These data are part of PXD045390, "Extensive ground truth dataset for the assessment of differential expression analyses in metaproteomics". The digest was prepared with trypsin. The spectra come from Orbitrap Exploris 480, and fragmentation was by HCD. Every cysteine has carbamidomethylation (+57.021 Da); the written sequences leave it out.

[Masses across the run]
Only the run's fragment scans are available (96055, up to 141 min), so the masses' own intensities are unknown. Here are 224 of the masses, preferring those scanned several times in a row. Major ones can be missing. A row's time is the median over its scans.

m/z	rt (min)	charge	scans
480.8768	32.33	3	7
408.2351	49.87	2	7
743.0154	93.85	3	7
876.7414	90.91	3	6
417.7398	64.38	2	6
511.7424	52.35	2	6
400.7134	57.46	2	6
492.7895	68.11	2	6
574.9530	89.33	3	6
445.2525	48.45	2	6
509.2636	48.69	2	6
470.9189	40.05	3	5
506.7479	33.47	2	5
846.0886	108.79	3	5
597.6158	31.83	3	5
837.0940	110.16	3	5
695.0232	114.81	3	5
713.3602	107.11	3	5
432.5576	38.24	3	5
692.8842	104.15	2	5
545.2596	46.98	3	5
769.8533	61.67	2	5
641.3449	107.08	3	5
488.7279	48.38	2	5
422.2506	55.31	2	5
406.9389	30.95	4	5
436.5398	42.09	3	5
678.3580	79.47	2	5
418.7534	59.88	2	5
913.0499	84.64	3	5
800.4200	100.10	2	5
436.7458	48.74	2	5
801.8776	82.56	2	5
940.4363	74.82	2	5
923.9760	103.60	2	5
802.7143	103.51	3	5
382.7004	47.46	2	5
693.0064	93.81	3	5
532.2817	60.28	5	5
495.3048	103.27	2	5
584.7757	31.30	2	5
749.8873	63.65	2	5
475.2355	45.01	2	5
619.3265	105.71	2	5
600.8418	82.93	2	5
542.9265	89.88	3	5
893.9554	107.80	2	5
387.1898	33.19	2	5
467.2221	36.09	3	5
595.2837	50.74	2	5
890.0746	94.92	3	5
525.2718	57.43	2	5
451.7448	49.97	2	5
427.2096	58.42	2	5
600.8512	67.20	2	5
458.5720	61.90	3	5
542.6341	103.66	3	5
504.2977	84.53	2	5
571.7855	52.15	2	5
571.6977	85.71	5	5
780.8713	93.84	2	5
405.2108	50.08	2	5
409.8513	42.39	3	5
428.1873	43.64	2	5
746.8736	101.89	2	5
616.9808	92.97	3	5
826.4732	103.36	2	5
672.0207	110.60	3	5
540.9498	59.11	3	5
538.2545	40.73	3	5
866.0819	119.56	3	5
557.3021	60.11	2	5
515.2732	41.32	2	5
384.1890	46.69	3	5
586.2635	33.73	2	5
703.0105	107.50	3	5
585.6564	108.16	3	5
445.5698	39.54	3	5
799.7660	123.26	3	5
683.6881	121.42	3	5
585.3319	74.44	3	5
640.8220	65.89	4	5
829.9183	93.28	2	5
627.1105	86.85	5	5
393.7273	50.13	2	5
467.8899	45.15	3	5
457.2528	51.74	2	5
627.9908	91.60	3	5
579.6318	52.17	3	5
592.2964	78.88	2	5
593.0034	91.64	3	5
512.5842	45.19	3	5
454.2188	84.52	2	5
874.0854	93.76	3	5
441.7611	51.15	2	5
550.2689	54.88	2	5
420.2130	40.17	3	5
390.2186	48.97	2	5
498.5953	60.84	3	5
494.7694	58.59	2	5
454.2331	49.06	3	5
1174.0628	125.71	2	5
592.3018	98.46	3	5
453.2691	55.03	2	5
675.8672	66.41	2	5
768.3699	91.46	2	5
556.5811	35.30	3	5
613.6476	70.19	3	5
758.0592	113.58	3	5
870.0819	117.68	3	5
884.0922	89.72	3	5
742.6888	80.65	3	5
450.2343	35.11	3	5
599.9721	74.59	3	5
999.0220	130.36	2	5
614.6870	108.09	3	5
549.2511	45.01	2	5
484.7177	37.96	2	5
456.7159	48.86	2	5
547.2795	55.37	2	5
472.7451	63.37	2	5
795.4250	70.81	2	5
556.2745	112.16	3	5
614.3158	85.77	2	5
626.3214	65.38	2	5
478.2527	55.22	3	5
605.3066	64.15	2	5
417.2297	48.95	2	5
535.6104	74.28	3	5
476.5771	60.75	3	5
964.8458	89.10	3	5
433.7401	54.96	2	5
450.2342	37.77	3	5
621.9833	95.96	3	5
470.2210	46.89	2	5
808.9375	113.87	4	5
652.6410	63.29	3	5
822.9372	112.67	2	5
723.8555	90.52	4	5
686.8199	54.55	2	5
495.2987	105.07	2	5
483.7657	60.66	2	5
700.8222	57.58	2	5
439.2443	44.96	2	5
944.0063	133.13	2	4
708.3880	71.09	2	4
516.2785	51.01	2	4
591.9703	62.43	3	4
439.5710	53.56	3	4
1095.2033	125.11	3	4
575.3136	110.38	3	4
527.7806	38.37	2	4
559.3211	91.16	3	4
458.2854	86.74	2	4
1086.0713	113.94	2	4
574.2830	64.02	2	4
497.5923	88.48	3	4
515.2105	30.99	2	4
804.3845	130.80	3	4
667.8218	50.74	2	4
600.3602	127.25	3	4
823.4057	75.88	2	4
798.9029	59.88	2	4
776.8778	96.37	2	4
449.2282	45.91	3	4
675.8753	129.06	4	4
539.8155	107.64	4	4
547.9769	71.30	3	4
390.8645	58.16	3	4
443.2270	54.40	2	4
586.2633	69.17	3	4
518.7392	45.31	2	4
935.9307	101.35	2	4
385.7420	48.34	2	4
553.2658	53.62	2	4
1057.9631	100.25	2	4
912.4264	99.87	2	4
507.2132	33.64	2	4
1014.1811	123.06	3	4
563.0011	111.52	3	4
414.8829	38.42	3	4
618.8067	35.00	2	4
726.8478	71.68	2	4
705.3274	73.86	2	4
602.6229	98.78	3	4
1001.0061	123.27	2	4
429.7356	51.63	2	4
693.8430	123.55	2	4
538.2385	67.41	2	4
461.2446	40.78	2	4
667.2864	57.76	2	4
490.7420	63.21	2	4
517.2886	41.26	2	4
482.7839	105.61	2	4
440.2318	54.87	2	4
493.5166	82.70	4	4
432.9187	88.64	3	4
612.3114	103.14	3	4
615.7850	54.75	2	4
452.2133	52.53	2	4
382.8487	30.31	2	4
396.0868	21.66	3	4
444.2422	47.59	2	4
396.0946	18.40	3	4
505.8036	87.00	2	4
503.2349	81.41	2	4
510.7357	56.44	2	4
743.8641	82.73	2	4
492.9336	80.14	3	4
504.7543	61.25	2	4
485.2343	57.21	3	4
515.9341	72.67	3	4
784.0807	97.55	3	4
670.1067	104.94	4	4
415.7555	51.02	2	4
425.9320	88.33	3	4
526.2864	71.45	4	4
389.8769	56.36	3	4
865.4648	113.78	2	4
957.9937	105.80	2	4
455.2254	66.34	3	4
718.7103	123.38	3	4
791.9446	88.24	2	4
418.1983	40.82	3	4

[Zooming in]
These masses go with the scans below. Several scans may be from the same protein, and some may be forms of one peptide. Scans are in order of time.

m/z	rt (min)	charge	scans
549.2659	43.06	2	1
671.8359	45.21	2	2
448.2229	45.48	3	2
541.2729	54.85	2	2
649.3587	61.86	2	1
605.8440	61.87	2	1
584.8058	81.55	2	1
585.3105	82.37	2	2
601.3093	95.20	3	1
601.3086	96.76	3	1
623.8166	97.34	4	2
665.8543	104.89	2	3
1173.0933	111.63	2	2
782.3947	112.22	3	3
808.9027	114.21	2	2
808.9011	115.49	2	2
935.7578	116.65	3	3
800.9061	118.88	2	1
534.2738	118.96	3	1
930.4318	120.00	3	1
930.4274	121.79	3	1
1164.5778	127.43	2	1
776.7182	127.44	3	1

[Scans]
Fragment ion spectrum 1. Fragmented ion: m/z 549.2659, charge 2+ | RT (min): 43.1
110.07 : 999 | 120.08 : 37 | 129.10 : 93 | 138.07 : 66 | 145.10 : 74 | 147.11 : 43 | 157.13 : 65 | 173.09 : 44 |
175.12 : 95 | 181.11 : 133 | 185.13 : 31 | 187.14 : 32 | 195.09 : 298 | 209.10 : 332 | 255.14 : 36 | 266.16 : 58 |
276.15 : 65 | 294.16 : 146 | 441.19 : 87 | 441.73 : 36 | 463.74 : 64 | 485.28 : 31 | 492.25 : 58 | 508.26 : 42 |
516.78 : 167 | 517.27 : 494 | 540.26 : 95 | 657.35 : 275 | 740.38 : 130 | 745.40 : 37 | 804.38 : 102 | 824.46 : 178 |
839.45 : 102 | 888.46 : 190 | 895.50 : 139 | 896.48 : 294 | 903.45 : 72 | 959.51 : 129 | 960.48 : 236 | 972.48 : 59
Fragment ions: 175.12 y1, 657.35 y6, 804.38 y7, 903.45 y8, 960.48 y9, 195.09 b2, 294.16 b3, 441.19 b4, 740.38 y7-CH4SO, 839.45 y8-CH4SO, 896.48 y9-CH4SO, 276.15 b3-H2O, 266.16 a3, 517.27 precursor-CH4SO++, 540.26 precursor-H2O++, 110.07 imm(H)
Match: HGVM[+15.9949]PAWAGR
Assignment confidence: 0.99

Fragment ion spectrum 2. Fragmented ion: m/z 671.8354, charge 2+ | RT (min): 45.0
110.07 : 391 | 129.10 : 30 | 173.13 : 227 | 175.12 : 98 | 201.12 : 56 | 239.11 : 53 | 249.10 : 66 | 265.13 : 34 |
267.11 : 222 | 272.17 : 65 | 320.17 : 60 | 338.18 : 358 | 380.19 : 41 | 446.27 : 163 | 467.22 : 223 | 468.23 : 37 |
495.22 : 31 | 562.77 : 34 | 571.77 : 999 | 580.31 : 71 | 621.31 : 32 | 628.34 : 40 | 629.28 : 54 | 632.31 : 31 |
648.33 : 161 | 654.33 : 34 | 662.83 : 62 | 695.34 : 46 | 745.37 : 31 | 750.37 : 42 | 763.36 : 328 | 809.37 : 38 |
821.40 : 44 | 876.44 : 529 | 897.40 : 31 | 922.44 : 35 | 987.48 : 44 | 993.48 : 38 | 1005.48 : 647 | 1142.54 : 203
Fragment ions: 175.12 y1, 446.27 y4, 648.33 y6, 763.36 y7, 876.44 y8, 1005.48 y9, 1142.54 y10, 571.77 y10++, 621.31 y11++, 201.12 b2, 338.18 b3, 467.22 b4, 580.31 b5, 695.34 b6, 897.40 b8, 562.77 y10-H2O++, 320.17 b3-H2O, 173.13 a2, 662.83 precursor-H2O++, 239.11 internal HE-CO, 267.11 internal HE, 380.19 internal HEI, 110.07 imm(H)
Match: TVHEIDSDSALR
Assignment confidence: 0.99

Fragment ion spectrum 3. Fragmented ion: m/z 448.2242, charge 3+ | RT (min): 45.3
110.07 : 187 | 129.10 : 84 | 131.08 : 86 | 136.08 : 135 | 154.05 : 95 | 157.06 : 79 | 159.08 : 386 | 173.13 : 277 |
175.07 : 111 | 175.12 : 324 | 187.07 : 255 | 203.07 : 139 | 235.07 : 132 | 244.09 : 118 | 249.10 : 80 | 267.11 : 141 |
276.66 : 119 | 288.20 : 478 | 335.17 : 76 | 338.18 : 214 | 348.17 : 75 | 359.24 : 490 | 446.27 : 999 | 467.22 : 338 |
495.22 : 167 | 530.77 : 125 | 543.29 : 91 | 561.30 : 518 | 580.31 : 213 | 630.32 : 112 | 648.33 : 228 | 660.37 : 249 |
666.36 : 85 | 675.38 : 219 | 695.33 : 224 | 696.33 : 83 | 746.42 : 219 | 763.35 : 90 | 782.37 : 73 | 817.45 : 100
The same neutral mass as scan 2, in a different charge state and at about the same time. Shared peaks include that scan's b3, b4, b5, b6, y1, y4, y6 and y7.
Fragment ions: 175.12 y1, 288.20 y2, 359.24 y3, 446.27 y4, 561.30 y5, 648.33 y6, 763.35 y7, 338.18 b3, 467.22 b4, 580.31 b5, 695.33 b6, 348.17 b6++, 782.37 b7, 543.29 y5-H2O, 630.32 y6-H2O, 173.13 a2, 131.08 internal SA-CO, 159.08 internal SA, 175.07 internal DS-CO, 203.07 internal DS, 249.10 internal HE-H2O, 267.11 internal HE, 495.22 internal HEID, 110.07 imm(H)
Match: TVHEIDSDSALR
Assignment confidence: 0.99

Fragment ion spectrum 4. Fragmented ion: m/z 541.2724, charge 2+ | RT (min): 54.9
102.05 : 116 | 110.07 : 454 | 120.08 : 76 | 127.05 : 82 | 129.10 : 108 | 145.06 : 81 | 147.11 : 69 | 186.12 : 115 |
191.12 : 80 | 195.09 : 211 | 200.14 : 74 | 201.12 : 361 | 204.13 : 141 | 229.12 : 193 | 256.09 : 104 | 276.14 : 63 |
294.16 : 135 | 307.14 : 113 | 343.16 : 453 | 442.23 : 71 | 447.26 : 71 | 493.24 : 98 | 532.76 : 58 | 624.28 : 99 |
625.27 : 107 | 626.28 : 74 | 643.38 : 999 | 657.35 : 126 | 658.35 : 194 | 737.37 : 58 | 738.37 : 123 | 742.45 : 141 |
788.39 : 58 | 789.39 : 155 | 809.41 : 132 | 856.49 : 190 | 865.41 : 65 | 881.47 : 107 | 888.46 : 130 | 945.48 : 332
Compared with scan 1, this peptide measures about 15.99 Da lighter. The peaks in common include scan 1's b2, b3 and y6. Moved by the same mass: scan 1's y7 to 788.39.
Fragment ions: 657.35 y6, 788.39 y7, 195.09 b2, 294.16 b3, 276.14 b3-H2O, 532.76 precursor-NH3++, 110.07 imm(H)
Match: HGVMPAWAGR
Assignment confidence: 0.90

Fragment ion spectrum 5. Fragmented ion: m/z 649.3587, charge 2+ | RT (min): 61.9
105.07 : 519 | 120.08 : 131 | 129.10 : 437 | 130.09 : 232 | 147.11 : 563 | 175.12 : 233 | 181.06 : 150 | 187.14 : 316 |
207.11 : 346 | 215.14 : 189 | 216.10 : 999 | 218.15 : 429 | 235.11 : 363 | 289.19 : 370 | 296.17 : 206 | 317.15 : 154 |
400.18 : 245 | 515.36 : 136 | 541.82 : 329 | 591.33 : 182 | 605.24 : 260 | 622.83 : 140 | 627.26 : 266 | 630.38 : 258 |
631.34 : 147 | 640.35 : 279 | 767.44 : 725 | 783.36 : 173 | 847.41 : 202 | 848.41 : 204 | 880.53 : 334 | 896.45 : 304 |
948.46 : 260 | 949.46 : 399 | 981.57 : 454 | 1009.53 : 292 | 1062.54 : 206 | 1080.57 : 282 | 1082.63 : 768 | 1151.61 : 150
Fragment ions: 147.11 y1, 218.15 y2, 289.19 y3, 515.36 y5, 630.38 y6, 767.44 y7, 880.53 y8, 981.57 y9, 1082.63 y10, 541.82 y10++, 216.10 b2, 317.15 b3, 783.36 b7, 896.45 b8, 1009.53 b9, 1080.57 b10, 1151.61 b11, 129.10 y1-H2O, 130.09 y1-NH3, 400.18 b4-H2O, 640.35 precursor-H2O++, 187.14 internal TL-CO, 215.14 internal TL
Match: SQTTLHDLIAAK
Assignment confidence: 0.99

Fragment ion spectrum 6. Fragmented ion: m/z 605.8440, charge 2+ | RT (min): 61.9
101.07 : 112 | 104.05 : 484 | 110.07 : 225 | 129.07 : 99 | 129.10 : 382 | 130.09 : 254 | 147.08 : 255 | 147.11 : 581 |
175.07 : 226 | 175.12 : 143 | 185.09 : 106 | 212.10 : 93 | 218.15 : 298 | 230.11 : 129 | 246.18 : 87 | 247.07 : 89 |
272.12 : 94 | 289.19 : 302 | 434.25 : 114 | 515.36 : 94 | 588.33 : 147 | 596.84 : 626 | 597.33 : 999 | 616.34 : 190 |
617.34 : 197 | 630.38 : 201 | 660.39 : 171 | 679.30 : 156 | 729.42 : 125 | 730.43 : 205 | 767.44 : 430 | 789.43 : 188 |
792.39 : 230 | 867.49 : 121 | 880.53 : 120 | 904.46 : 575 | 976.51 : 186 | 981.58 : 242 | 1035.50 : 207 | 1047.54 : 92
Relative to scan 5, the neutral mass is about 87.03 Da lighter. Shared peaks include that scan's y1, y2, y3, y5, y6, y7, y8 and y9. Moved by the same mass: scan 5's b3 to 230.11 (b2 here).
Fragment ions: 147.11 y1, 218.15 y2, 289.19 y3, 515.36 y5, 630.38 y6, 767.44 y7, 880.53 y8, 981.58 y9, 230.11 b2, 129.10 y1-H2O, 130.09 y1-NH3, 212.10 b2-H2O, 679.30 b6-NH3, 792.39 b7-NH3, 976.51 b9-NH3, 1047.54 b10-NH3, 101.07 a1, 596.84 precursor-H2O++, 597.33 precursor-NH3++, 110.07 imm(H)
Match: QTTLHDLIAAK
Assignment confidence: 0.99

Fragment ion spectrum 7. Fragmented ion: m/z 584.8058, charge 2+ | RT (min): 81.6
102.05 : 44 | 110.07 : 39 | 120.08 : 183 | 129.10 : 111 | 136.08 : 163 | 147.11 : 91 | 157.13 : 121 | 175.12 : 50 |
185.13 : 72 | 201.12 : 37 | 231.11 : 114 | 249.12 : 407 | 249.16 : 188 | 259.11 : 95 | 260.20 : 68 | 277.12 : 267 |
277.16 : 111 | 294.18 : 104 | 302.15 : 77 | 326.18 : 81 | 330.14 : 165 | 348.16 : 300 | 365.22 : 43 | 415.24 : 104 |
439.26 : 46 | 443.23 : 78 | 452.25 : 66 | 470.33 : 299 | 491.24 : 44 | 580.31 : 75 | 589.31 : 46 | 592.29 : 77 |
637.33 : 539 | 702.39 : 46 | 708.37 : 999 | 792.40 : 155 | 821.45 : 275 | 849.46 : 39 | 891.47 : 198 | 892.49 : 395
Fragment ions: 147.11 y1, 294.18 y2, 365.22 y3, 452.25 y4, 580.31 y6, 637.33 y7, 708.37 y8, 821.45 y9, 892.49 y10, 277.12 b2, 348.16 b3, 129.10 y1-H2O, 277.16 y2-NH3, 259.11 b2-H2O, 330.14 b3-H2O, 443.23 b4-H2O, 102.05 a1, 249.12 a2, 157.13 internal AI-CO, 185.13 internal AI, 120.08 imm(F)
Match: EFAIAGGASAFK
Assignment confidence: 0.99
Likely co-fragmented peptide: YIVSLTGVCR (2+, m/z 584.31): 175.12 y1, 491.24 y4, 592.29 y5, 792.40 y7, 891.47 y8

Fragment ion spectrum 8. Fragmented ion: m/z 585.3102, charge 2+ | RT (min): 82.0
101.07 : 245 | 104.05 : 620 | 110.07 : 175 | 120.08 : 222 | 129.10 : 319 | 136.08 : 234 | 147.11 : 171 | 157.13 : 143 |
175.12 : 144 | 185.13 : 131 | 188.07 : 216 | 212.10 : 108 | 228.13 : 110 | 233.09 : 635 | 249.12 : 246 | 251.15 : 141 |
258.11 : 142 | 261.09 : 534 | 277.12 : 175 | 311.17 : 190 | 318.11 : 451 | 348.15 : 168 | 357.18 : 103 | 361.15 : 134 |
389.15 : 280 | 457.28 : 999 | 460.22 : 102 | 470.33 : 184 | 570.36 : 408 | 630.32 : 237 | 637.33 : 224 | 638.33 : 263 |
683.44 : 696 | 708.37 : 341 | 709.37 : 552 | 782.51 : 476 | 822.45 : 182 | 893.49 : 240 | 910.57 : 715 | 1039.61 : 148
Fragment ions: 147.11 y1, 637.33 y7, 708.37 y8, 277.12 b2, 129.10 y1-H2O, 249.12 a2, 120.08 imm(F), 638.33 y7 isotope, 709.37 y8 isotope
Match: EFAIAGGASAFK with an M+1 precursor
Assignment confidence: 0.75

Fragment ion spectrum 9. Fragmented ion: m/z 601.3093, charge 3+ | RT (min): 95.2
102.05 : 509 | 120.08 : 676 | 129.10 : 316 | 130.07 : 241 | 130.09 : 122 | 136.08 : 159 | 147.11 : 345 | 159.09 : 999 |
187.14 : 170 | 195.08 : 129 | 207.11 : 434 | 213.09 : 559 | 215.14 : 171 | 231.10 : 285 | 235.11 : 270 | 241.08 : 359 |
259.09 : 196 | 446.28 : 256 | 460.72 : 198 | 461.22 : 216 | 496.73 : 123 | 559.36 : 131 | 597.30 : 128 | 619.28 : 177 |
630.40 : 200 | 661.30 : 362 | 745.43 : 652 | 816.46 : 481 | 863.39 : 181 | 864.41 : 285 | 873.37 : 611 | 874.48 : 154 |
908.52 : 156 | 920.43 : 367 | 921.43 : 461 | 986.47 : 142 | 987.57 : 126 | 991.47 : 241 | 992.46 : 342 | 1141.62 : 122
Fragment ions: 147.11 y1, 446.28 y3, 559.36 y4, 630.40 y5, 745.43 y6, 816.46 y7, 1141.62 y10, 661.30 b7, 873.37 b9, 986.47 b10, 129.10 y1-H2O, 130.09 y1-NH3, 120.08 b3-H2O++, 597.30 b7-CH4SO, 213.09 internal PD, 102.05 imm(E), 159.09 imm(W)
Match: GKAEM[+15.9949]GAPDLADAIWLK
Assignment confidence: 0.99

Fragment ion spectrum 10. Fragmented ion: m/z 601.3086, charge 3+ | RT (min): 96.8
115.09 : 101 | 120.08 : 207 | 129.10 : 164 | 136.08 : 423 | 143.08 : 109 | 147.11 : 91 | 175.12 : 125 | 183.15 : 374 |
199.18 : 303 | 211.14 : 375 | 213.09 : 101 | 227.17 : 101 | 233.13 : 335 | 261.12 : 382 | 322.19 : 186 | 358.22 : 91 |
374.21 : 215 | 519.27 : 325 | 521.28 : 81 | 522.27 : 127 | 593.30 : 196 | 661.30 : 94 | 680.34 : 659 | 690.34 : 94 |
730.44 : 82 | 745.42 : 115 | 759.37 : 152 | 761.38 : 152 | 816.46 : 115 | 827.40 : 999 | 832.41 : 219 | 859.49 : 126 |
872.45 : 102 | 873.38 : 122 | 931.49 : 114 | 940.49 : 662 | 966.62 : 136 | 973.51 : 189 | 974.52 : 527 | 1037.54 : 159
Same precursor as scan 9, but 2 min later. Shared peaks include scan 9's b7, b9, y1, y6 and y7.
Fragment ions: 147.11 y1, 745.42 y6, 816.46 y7, 661.30 b7, 873.38 b9, 129.10 y1-H2O, 120.08 b3-H2O++
Match: GKAEM[+15.9949]GAPDLADAIWLK
Assignment confidence: 0.90
Likely co-fragmented peptide: YPLFSAAEFR (2+, m/z 600.81): 175.12 y1, 261.12 b2, 322.19 y2, 374.21 b3, 521.28 b4, 522.27 y4, 593.30 y5, 680.34 y6, 827.40 y7, 940.49 y8, 1037.54 y9

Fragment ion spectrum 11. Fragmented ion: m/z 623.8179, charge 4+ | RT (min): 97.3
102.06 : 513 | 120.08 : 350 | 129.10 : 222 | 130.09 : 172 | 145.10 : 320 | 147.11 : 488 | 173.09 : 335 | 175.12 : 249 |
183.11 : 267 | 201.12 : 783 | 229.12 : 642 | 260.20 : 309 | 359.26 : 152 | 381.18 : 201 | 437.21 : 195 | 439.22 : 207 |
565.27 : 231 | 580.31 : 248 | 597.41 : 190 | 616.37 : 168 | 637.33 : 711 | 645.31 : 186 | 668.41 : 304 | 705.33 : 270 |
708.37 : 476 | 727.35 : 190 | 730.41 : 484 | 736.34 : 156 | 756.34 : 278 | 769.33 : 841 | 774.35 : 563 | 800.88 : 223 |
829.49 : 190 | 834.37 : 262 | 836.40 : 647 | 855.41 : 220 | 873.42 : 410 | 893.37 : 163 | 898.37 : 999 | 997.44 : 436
Relative to scan 7, this peptide measures about 1323.65 Da heavier. The peaks in common include that scan's y1, y7 and y8.
Fragment ions: 147.11 y1, 183.11 y3++, 637.33 y7, 708.37 y8, 201.12 b2, 580.31 b5, 727.35 b13++, 800.88 b14++, 836.40 b15++, 129.10 y1-H2O, 130.09 y1-NH3, 102.06 imm(E), 120.08 imm(F)
Match: TVHEIDSDSALREFAIAGGASAFK
Assignment confidence: 0.90
Likely co-fragmented peptide: TAETELEVVEGM[+15.9949]QFDR (3+, m/z 623.96): 173.09 b2, 175.12 y1, 437.21 y3, 565.27 y4, 645.31 b6, 769.33 y6, 774.35 b7, 873.42 b8, 898.37 y7, 997.44 y8

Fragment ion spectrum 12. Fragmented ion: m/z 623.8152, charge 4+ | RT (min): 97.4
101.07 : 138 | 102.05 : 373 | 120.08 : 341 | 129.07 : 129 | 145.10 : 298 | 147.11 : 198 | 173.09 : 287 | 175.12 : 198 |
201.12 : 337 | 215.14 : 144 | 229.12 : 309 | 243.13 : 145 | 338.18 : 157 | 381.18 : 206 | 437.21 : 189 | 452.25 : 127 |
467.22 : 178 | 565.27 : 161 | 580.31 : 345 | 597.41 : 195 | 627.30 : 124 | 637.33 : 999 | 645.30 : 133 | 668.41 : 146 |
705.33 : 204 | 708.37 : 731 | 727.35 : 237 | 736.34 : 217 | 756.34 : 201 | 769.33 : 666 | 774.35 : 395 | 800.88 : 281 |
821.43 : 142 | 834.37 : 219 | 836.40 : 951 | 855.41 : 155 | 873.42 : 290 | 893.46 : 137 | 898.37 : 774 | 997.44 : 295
Same precursor as scan 11 and at about the same time. Recurring here: scan 11's b2, b5, b13++, b14++, b15++, y1, y7 and y8.
Fragment ions: 147.11 y1, 452.25 y4, 637.33 y7, 708.37 y8, 201.12 b2, 338.18 b3, 467.22 b4, 580.31 b5, 727.35 b13++, 800.88 b14++, 836.40 b15++, 101.07 internal AG-CO, 129.07 internal AG, 215.14 internal EI-CO, 229.12 internal ID, 243.13 internal EI, 102.05 imm(E), 120.08 imm(F)
Match: TVHEIDSDSALREFAIAGGASAFK
Assignment confidence: 0.90
Likely co-fragmented peptide: TAETELEVVEGM[+15.9949]QFDR (3+, m/z 623.96): 173.09 b2, 175.12 y1, 437.21 y3, 565.27 y4, 645.30 b6, 769.33 y6, 774.35 b7, 873.42 b8, 898.37 y7, 997.44 y8

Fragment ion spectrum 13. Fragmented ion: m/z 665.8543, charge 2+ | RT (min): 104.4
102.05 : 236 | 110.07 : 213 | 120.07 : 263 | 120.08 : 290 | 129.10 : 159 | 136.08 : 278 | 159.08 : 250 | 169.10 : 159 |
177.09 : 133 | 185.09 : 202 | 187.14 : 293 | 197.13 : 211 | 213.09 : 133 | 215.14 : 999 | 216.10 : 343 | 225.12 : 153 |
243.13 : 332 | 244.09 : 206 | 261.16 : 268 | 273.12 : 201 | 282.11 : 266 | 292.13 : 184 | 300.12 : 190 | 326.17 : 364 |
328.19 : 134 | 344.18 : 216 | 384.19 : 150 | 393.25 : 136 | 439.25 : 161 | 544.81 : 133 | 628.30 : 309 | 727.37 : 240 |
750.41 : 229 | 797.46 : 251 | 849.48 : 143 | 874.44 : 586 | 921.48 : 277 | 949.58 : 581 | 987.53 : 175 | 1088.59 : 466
Fragment ions: 120.07 y1, 177.09 y2, 628.30 y7, 727.37 y8, 874.44 y9, 987.53 y10, 243.13 b2, 344.18 b3, 159.08 y2-H2O, 216.10 y3-H2O, 273.12 y4-H2O, 225.12 b2-H2O, 326.17 b3-H2O, 439.25 b4-H2O, 102.05 a1, 215.14 a2, 110.07 imm(H), 120.08 imm(F)
Match: ELTIFVHSLGGGT
Assignment confidence: 0.99

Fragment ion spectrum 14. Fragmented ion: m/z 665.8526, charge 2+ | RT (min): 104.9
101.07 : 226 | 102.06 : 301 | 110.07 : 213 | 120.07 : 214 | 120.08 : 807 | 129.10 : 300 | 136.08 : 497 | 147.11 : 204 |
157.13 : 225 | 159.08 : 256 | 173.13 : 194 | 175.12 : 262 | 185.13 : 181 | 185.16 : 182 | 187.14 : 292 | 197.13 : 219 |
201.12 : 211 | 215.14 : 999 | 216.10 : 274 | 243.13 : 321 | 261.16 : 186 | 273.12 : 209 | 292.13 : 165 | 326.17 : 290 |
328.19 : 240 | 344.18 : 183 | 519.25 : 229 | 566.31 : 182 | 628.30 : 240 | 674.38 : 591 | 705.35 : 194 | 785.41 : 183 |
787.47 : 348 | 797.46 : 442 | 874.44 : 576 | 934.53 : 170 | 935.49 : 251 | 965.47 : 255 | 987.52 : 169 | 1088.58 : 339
Same precursor as scan 13 and at about the same time. Shared peaks include scan 13's b2, b3, y1, y7, y9 and y10.
Fragment ions: 120.07 y1, 628.30 y7, 874.44 y9, 987.52 y10, 1088.58 y11, 243.13 b2, 344.18 b3, 159.08 y2-H2O, 216.10 y3-H2O, 273.12 y4-H2O, 326.17 b3-H2O, 102.06 a1, 215.14 a2, 173.13 internal SL-CO, 201.12 internal SL, 110.07 imm(H), 120.08 imm(F)
Match: ELTIFVHSLGGGT
Assignment confidence: 0.90

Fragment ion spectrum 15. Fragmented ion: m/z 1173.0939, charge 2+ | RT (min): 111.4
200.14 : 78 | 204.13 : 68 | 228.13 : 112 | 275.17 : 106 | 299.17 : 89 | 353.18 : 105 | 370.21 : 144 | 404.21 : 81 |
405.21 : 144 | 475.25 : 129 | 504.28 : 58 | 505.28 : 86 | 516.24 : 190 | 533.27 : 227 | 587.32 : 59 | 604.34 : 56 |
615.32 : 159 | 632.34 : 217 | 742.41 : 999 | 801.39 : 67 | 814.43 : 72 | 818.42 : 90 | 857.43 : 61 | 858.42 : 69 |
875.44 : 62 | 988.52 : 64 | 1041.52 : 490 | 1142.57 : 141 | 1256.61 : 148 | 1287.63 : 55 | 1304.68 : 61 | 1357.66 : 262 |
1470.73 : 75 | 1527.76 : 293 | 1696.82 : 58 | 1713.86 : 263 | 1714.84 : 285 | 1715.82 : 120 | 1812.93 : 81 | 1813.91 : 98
Fragment ions: 204.13 y2, 275.17 y3, 404.21 y4, 475.25 y5, 742.41 y8, 857.43 y9, 1041.52 y11, 1142.57 y12, 1256.61 y13, 1357.66 y14, 1470.73 y15, 1527.76 y16, 228.13 b2, 299.17 b3, 370.21 b4, 533.27 b5, 632.34 b6, 818.42 b7, 875.44 b8, 988.52 b9, 1696.82 y17-NH3, 353.18 b4-NH3, 516.24 b5-NH3, 615.32 b6-NH3, 801.39 b7-NH3, 1287.63 b12-NH3, 200.14 a2, 505.28 a5, 604.34 a6, 405.21 internal VAAY
Match: QVAAYVWGLTNTPSDPGLAEAGK
Assignment confidence: 0.99

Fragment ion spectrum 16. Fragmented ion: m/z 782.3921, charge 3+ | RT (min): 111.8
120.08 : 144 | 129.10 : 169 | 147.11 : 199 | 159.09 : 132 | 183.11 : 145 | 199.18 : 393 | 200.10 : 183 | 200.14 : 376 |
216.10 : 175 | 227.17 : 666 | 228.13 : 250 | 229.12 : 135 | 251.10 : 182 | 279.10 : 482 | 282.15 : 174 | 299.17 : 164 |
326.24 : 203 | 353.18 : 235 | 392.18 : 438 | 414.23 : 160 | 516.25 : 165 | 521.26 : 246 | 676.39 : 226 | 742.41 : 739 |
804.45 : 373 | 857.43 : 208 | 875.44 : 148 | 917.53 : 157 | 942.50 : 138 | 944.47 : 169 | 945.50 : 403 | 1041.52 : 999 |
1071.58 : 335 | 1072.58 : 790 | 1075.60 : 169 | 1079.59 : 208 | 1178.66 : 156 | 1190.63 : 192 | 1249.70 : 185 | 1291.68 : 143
The same neutral mass as scan 15, at another charge and at about the same time. The peaks in common include that scan's b2, b3, b8, y8, y9 and y11.
Fragment ions: 147.11 y1, 742.41 y8, 857.43 y9, 944.47 y10, 1041.52 y11, 521.26 y11++, 228.13 b2, 299.17 b3, 875.44 b8, 129.10 y1-H2O, 282.15 b3-NH3, 353.18 b4-NH3, 516.25 b5-NH3, 200.14 a2, 216.10 internal TN, 159.09 imm(W)
Match: QVAAYVWGLTNTPSDPGLAEAGK
Assignment confidence: 0.90
Likely co-fragmented peptide: GKDLPFLGNLTDGTLQTETVVK (3+, m/z 782.76): 414.23 b4, 676.39 y6, 804.45 y7, 917.53 y8, 1075.60 y10, 1190.63 y11, 1291.68 y12

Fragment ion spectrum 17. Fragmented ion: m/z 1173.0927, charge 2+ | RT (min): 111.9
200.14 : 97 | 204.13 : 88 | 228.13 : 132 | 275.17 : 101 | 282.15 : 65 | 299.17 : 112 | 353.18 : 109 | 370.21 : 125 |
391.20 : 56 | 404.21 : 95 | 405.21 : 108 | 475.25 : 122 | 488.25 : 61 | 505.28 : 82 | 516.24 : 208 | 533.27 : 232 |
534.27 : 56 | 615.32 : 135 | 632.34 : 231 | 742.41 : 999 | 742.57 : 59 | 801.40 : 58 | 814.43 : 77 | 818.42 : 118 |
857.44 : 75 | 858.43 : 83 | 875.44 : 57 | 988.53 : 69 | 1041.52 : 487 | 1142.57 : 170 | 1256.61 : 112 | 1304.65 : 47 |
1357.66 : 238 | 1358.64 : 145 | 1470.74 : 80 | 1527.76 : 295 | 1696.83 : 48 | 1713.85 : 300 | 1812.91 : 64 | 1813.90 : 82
The same precursor as scan 15 and at about the same time. The peaks in common include that scan's y8, y9, y11, y12, y13, y14, y15 and y16.
Fragment ions: 204.13 y2, 275.17 y3, 404.21 y4, 475.25 y5, 742.41 y8, 857.44 y9, 1041.52 y11, 1142.57 y12, 1256.61 y13, 1357.66 y14, 1470.74 y15, 1527.76 y16, 1713.85 y17, 1812.91 y18, 228.13 b2, 299.17 b3, 370.21 b4, 533.27 b5, 632.34 b6, 818.42 b7, 875.44 b8, 988.53 b9, 1696.83 y17-NH3, 282.15 b3-NH3, 353.18 b4-NH3, 516.24 b5-NH3, 615.32 b6-NH3, 801.40 b7-NH3, 200.14 a2, 505.28 a5, 405.21 internal VAAY
Match: QVAAYVWGLTNTPSDPGLAEAGK
Assignment confidence: 0.99

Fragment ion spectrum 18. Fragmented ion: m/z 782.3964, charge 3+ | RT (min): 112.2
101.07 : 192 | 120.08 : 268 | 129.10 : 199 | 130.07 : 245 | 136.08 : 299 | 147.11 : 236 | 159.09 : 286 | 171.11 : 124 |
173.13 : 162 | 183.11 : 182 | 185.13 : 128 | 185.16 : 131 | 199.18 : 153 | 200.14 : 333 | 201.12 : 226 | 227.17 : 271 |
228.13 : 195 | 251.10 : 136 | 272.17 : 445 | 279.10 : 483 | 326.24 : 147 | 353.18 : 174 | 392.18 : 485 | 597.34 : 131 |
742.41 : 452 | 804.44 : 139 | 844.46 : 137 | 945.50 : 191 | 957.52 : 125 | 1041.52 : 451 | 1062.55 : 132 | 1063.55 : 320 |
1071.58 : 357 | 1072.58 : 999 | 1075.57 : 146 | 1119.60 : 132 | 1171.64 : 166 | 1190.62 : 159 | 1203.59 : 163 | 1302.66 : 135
The same neutral mass as scan 17, at another charge and at about the same time. The peaks in common include scan 17's b2, y8 and y11.
Fragment ions: 147.11 y1, 742.41 y8, 1041.52 y11, 228.13 b2, 1203.59 b11, 129.10 y1-H2O, 353.18 b4-NH3, 101.07 a1, 200.14 a2, 136.08 imm(Y), 159.09 imm(W)
Match: QVAAYVWGLTNTPSDPGLAEAGK
Assignment confidence: 0.60

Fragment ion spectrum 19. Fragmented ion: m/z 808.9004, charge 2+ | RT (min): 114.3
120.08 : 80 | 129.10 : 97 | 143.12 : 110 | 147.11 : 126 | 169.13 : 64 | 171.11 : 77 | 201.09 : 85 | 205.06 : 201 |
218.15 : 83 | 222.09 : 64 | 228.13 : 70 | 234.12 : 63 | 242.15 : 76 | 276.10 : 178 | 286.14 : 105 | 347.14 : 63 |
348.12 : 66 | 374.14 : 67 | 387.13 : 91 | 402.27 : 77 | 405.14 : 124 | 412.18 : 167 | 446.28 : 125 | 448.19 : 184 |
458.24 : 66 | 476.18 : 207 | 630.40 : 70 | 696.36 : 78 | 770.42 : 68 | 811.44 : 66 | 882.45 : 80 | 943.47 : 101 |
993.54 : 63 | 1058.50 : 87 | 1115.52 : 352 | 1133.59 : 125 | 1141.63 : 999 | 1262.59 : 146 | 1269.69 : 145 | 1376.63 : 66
Compared with scan 9, this peptide measures about 185.12 Da lighter. Shared peaks include that scan's y1, y3, y5 and y10. Shifted by that mass: that scan's b7 to 476.18 (b5 here).
Fragment ions: 147.11 y1, 446.28 y3, 630.40 y5, 1141.63 y10, 1269.69 y12, 201.09 b2, 348.12 b3, 405.14 b4, 476.18 b5, 129.10 y1-H2O, 387.13 b4-H2O, 412.18 b5-CH4SO, 448.19 a5, 276.10 internal M[+15.9949]GA
Match: AEM[+15.9949]GAPDLADAIWLK
Assignment confidence: 0.99

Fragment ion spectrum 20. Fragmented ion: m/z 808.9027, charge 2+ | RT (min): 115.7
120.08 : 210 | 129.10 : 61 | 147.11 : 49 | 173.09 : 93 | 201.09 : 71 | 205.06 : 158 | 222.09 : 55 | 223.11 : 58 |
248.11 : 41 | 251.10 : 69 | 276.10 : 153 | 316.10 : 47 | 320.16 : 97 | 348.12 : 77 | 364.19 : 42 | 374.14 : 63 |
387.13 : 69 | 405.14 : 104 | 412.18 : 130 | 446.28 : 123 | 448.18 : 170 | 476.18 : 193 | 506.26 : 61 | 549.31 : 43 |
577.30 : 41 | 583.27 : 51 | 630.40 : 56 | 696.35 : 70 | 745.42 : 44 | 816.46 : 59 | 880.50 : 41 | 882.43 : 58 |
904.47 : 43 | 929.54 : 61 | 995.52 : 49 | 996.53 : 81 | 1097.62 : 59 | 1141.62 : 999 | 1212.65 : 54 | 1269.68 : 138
Same precursor as scan 19. Recurring here: scan 19's b3, b4, b5, y1, y3, y5, y10 and y12.
Fragment ions: 147.11 y1, 446.28 y3, 630.40 y5, 745.42 y6, 816.46 y7, 929.54 y8, 1141.62 y10, 1212.65 y11, 1269.68 y12, 201.09 b2, 348.12 b3, 405.14 b4, 476.18 b5, 129.10 y1-H2O, 387.13 b4-H2O, 412.18 b5-CH4SO, 173.09 a2, 448.18 a5, 205.06 internal M[+15.9949]G, 276.10 internal M[+15.9949]GA, 583.27 internal PDLADA
Match: AEM[+15.9949]GAPDLADAIWLK
Assignment confidence: 0.99

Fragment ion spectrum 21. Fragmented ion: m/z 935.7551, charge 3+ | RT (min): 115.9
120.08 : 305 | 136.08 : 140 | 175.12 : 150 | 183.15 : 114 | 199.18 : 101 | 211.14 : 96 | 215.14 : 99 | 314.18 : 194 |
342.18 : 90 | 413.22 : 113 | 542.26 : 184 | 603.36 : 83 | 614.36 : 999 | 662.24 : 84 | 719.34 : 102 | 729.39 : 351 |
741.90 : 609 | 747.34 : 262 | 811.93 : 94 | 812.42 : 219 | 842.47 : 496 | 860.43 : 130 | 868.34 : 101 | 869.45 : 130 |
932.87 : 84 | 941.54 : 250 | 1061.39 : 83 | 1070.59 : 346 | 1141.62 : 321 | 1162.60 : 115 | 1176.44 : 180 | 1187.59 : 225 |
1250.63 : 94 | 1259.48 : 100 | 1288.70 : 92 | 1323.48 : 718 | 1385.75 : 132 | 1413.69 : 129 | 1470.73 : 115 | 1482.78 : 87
Fragment ions: 175.12 y1, 614.36 y5, 729.39 y6, 842.47 y7, 941.54 y8, 1070.59 y9, 1141.62 y10, 1288.70 y11, 1385.75 y12, 741.90 y13++, 1176.44 b11, 1323.48 b12, 662.24 b12++, 868.34 b16++, 932.87 b17++, 1259.48 b12-CH4SO, 183.15 internal PL-CO, 211.14 internal PL, 342.18 internal PPF, 413.22 internal PPFA, 542.26 internal PPFAE, 120.08 imm(F)
Match: FDGDTDTHASEM[+15.9949]PPFAEVLDPLQTR
Assignment confidence: 0.90

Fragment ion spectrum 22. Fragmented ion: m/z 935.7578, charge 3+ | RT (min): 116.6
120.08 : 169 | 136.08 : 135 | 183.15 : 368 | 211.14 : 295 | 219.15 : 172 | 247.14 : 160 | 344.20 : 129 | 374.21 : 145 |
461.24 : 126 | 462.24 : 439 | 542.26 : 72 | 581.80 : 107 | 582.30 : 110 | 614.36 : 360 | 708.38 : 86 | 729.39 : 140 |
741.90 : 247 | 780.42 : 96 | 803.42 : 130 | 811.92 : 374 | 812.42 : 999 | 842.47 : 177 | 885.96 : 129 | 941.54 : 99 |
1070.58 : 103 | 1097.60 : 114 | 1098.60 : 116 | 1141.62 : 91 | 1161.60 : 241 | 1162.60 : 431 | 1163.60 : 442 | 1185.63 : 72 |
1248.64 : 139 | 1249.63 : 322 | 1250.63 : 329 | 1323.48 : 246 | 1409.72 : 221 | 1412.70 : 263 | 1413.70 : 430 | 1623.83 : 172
Same precursor as scan 21. The peaks in common include scan 21's b12, y5, y6, y7, y8, y9, y10 and y13++.
Fragment ions: 614.36 y5, 729.39 y6, 842.47 y7, 941.54 y8, 1070.58 y9, 1141.62 y10, 741.90 y13++, 1323.48 b12, 120.08 imm(F)
Match: FDGDTDTHASEM[+15.9949]PPFAEVLDPLQTR
Assignment confidence: 0.90

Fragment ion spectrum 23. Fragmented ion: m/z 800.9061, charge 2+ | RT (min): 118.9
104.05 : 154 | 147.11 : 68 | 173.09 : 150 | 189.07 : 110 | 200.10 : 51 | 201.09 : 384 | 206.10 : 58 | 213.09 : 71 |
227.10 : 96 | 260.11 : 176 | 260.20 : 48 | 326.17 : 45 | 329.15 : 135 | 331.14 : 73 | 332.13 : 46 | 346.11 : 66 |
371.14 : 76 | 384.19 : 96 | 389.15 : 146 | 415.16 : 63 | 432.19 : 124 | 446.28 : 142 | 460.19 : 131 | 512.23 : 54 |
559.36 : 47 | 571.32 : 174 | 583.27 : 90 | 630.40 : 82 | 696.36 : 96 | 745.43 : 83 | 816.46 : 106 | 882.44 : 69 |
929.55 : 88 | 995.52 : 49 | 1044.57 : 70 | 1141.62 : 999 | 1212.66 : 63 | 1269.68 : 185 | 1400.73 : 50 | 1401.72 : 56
Relative to scan 19, this peptide measures about 15.99 Da lighter. The peaks in common include that scan's b2, y1, y3, y5, y10 and y12. Moved by the same mass: that scan's b3 to 332.13, b4 to 389.15, b5 to 460.19.
Fragment ions: 147.11 y1, 260.20 y2, 446.28 y3, 559.36 y4, 630.40 y5, 745.43 y6, 816.46 y7, 929.55 y8, 1044.57 y9, 1141.62 y10, 571.32 y10++, 1212.66 y11, 1269.68 y12, 1400.73 y13, 201.09 b2, 332.13 b3, 389.15 b4, 460.19 b5, 371.14 b4-H2O, 173.09 a2, 432.19 a5, 189.07 internal MG, 213.09 internal PD, 260.11 internal MGA, 326.17 internal PDL, 512.23 internal PDLAD, 583.27 internal PDLADA, 104.05 imm(M), 1401.72 y13 isotope
Match: AEMGAPDLADAIWLK
Assignment confidence: 0.99

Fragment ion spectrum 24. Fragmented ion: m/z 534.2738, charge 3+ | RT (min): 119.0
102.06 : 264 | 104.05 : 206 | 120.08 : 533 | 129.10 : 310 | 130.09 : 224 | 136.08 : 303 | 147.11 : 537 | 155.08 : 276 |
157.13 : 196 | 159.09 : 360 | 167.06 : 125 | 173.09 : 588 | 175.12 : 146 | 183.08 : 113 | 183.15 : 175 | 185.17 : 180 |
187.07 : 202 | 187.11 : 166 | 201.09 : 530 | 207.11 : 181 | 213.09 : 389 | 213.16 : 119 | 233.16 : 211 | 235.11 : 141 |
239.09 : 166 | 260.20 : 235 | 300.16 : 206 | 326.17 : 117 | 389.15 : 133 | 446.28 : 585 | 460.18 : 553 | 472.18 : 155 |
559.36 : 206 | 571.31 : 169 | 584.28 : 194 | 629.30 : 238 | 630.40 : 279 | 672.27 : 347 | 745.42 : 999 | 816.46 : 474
Same neutral mass as scan 23, at another charge and at about the same time. The peaks in common include that scan's y1, y2, y3, y4, y5, y6, y7 and y10++.
Fragment ions: 147.11 y1, 260.20 y2, 446.28 y3, 559.36 y4, 630.40 y5, 745.42 y6, 816.46 y7, 571.31 y10++, 201.09 b2, 389.15 b4, 460.18 b5, 672.27 b7, 129.10 y1-H2O, 130.09 y1-NH3, 183.08 b2-H2O, 173.09 a2, 187.07 internal AD, 213.09 internal PD, 300.16 internal DLA, 326.17 internal PDL, 102.06 imm(E), 104.05 imm(M), 159.09 imm(W)
Match: AEMGAPDLADAIWLK
Assignment confidence: 0.99

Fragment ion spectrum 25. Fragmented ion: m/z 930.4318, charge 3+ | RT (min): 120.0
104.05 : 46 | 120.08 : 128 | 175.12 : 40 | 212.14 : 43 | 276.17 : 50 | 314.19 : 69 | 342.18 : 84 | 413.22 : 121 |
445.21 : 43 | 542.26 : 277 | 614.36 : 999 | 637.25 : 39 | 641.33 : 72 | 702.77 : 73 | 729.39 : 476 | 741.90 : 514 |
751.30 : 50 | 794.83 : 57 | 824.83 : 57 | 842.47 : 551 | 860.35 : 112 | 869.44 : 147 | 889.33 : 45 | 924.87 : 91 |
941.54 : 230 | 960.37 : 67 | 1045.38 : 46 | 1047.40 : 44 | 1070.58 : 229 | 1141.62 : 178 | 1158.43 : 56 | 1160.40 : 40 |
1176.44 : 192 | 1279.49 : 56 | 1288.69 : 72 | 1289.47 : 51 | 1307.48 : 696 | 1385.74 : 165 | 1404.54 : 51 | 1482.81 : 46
Relative to scan 21, this peptide measures about 15.97 Da lighter. Shared peaks include scan 21's y6, y7, y8, y9, y10, y11, y12 and y13++. Moved by the same mass, divided by the ion's charge: scan 21's b12 to 1307.48, b16++ to 860.35, b17++ to 924.87.
Fragment ions: 175.12 y1, 276.17 y2, 614.36 y5, 729.39 y6, 842.47 y7, 941.54 y8, 1070.58 y9, 1141.62 y10, 1288.69 y11, 1385.74 y12, 741.90 y13++, 889.33 b8, 960.37 b9, 1047.40 b10, 1176.44 b11, 1307.48 b12, 1404.54 b13, 702.77 b13++, 751.30 b14++, 824.83 b15++, 860.35 b16++, 924.87 b17++, 1158.43 b11-H2O, 1289.47 b12-H2O, 1279.49 a12, 342.18 internal PPF, 413.22 internal PPFA, 445.21 internal PFAE, 542.26 internal PPFAE, 104.05 imm(M), 120.08 imm(F)
Match: FDGDTDTHASEMPPFAEVLDPLQTR
Assignment confidence: 0.99

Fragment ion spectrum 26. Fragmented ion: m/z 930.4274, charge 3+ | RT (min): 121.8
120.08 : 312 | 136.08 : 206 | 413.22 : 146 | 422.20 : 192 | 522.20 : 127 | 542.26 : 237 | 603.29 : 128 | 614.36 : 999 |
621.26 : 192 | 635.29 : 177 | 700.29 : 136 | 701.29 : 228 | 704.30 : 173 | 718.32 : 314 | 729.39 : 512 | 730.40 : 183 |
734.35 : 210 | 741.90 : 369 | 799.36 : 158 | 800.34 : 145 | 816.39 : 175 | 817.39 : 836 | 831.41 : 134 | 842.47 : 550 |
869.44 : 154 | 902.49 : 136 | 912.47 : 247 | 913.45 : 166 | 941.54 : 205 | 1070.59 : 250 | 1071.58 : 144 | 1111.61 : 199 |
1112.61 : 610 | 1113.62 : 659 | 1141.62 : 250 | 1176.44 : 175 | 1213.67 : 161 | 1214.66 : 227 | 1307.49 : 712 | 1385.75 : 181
The same precursor as scan 25, but 2 min later. The peaks in common include scan 25's y5, y6, y7, y8, y9, y10, y12 and y13++.
Fragment ions: 614.36 y5, 729.39 y6, 842.47 y7, 941.54 y8, 1070.59 y9, 1141.62 y10, 1385.75 y12, 741.90 y13++, 1176.44 b11, 1307.49 b12, 413.22 internal PPFA, 542.26 internal PPFAE, 120.08 imm(F)
Match: FDGDTDTHASEMPPFAEVLDPLQTR
Assignment confidence: 0.90

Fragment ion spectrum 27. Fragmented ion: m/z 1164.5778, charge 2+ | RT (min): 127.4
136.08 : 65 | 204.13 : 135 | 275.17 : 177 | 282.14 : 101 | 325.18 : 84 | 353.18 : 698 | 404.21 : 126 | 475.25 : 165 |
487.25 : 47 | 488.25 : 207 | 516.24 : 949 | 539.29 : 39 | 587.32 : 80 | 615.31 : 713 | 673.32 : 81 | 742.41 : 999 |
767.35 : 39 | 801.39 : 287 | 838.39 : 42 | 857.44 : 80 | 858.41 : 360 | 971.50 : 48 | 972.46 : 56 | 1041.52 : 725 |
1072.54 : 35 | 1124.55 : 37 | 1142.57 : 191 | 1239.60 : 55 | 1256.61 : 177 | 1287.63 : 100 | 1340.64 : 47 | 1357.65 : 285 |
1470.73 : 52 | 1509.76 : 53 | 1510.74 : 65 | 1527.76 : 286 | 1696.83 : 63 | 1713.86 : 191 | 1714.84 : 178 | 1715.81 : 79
Against scan 16, the neutral mass is about 17.01 Da lighter. Shared peaks include scan 16's y8, y9 and y11. Moved by the same mass: scan 16's b8 to 858.41.
Fragment ions: 204.13 y2, 275.17 y3, 404.21 y4, 475.25 y5, 742.41 y8, 857.44 y9, 1041.52 y11, 1142.57 y12, 1256.61 y13, 1357.65 y14, 1470.73 y15, 1527.76 y16, 282.14 b3, 353.18 b4, 516.24 b5, 615.31 b6, 801.39 b7, 858.41 b8, 971.50 b9, 1072.54 b10, 1287.63 b12, 1124.55 y12-H2O, 1340.64 y14-NH3, 1509.76 y16-H2O, 1510.74 y16-NH3, 325.18 a4, 488.25 a5, 587.32 a6, 136.08 imm(Y)
Match: [-17.0265]-QVAAYVWGLTNTPSDPGLAEAGK
Assignment confidence: 0.99

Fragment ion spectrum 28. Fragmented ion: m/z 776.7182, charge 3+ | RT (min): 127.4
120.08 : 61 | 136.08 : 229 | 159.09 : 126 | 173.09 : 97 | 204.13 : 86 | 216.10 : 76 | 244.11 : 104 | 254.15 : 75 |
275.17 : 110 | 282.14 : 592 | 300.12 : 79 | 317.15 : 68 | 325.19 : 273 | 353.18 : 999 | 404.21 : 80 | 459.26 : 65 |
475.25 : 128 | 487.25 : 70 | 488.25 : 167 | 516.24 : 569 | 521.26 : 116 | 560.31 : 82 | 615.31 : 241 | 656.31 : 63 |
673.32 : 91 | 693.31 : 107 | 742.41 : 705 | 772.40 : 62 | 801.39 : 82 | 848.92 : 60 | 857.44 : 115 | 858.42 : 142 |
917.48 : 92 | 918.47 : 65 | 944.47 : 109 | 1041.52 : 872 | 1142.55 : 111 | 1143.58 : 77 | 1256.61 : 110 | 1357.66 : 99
The same neutral mass as scan 27, at another charge and at about the same time. The peaks in common include scan 27's y3, y4, y5, y8, y9, y11, y13 and y14.
Fragment ions: 204.13 y2, 275.17 y3, 404.21 y4, 475.25 y5, 742.41 y8, 857.44 y9, 944.47 y10, 1041.52 y11, 521.26 y11++, 1256.61 y13, 1357.66 y14, 282.14 b3, 353.18 b4, 516.24 b5, 615.31 b6, 801.39 b7, 254.15 a3, 325.19 a4, 488.25 a5, 216.10 internal TN, 244.11 internal WG, 300.12 internal PSD, 317.15 internal TNT, 136.08 imm(Y), 159.09 imm(W)
Match: [-17.0265]-QVAAYVWGLTNTPSDPGLAEAGK
Assignment confidence: 0.99

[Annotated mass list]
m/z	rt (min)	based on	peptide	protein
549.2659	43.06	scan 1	HGVM[+15.9949]PAWAGR	fixPc
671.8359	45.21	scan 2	TVHEIDSDSALR	fixPc
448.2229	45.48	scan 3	TVHEIDSDSALR	fixPc
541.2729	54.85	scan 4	HGVMPAWAGR	fixPc
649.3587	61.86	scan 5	SQTTLHDLIAAK	fixPc
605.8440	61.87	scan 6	QTTLHDLIAAK	fixPc
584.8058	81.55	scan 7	EFAIAGGASAFK	fixPc
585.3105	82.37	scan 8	EFAIAGGASAFK with an M+1 precursor (uncertain)	fixPc, if the peptide is right
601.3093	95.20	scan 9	GKAEM[+15.9949]GAPDLADAIWLK	fixPc
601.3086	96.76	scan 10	GKAEM[+15.9949]GAPDLADAIWLK	fixPc
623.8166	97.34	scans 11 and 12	TVHEIDSDSALREFAIAGGASAFK	fixPc
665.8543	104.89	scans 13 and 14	ELTIFVHSLGGGT	fixPc
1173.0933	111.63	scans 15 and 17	QVAAYVWGLTNTPSDPGLAEAGK	fixPc
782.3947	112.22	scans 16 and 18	QVAAYVWGLTNTPSDPGLAEAGK	fixPc
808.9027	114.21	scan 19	AEM[+15.9949]GAPDLADAIWLK	fixPc
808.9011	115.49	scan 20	AEM[+15.9949]GAPDLADAIWLK	fixPc
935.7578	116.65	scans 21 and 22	FDGDTDTHASEM[+15.9949]PPFAEVLDPLQTR	fixPc
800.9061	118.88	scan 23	AEMGAPDLADAIWLK	fixPc
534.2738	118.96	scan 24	AEMGAPDLADAIWLK	fixPc
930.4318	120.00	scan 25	FDGDTDTHASEMPPFAEVLDPLQTR	fixPc
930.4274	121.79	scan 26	FDGDTDTHASEMPPFAEVLDPLQTR	fixPc
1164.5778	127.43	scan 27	[-17.0265]-QVAAYVWGLTNTPSDPGLAEAGK	fixPc
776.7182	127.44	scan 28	[-17.0265]-QVAAYVWGLTNTPSDPGLAEAGK	fixPc

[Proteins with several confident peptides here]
- Scans 1, 2, 3, 4, 5, 6, 7, 9, 10, 11, 12, 13, 14, 15, 16, 17, 19, 20, 21, 22, 23, 24, 25, 26, 27 and 28: 11 peptides of Cbb3-type cytochrome c oxidase subunit FixPc (fixPc, P72287, Rhizobium leguminosarum). These scans cover residues 83-118, 162-209, 226-242, 258-267 and 275-287 of its 287 residues. Scans 8 and 18 may belong here too.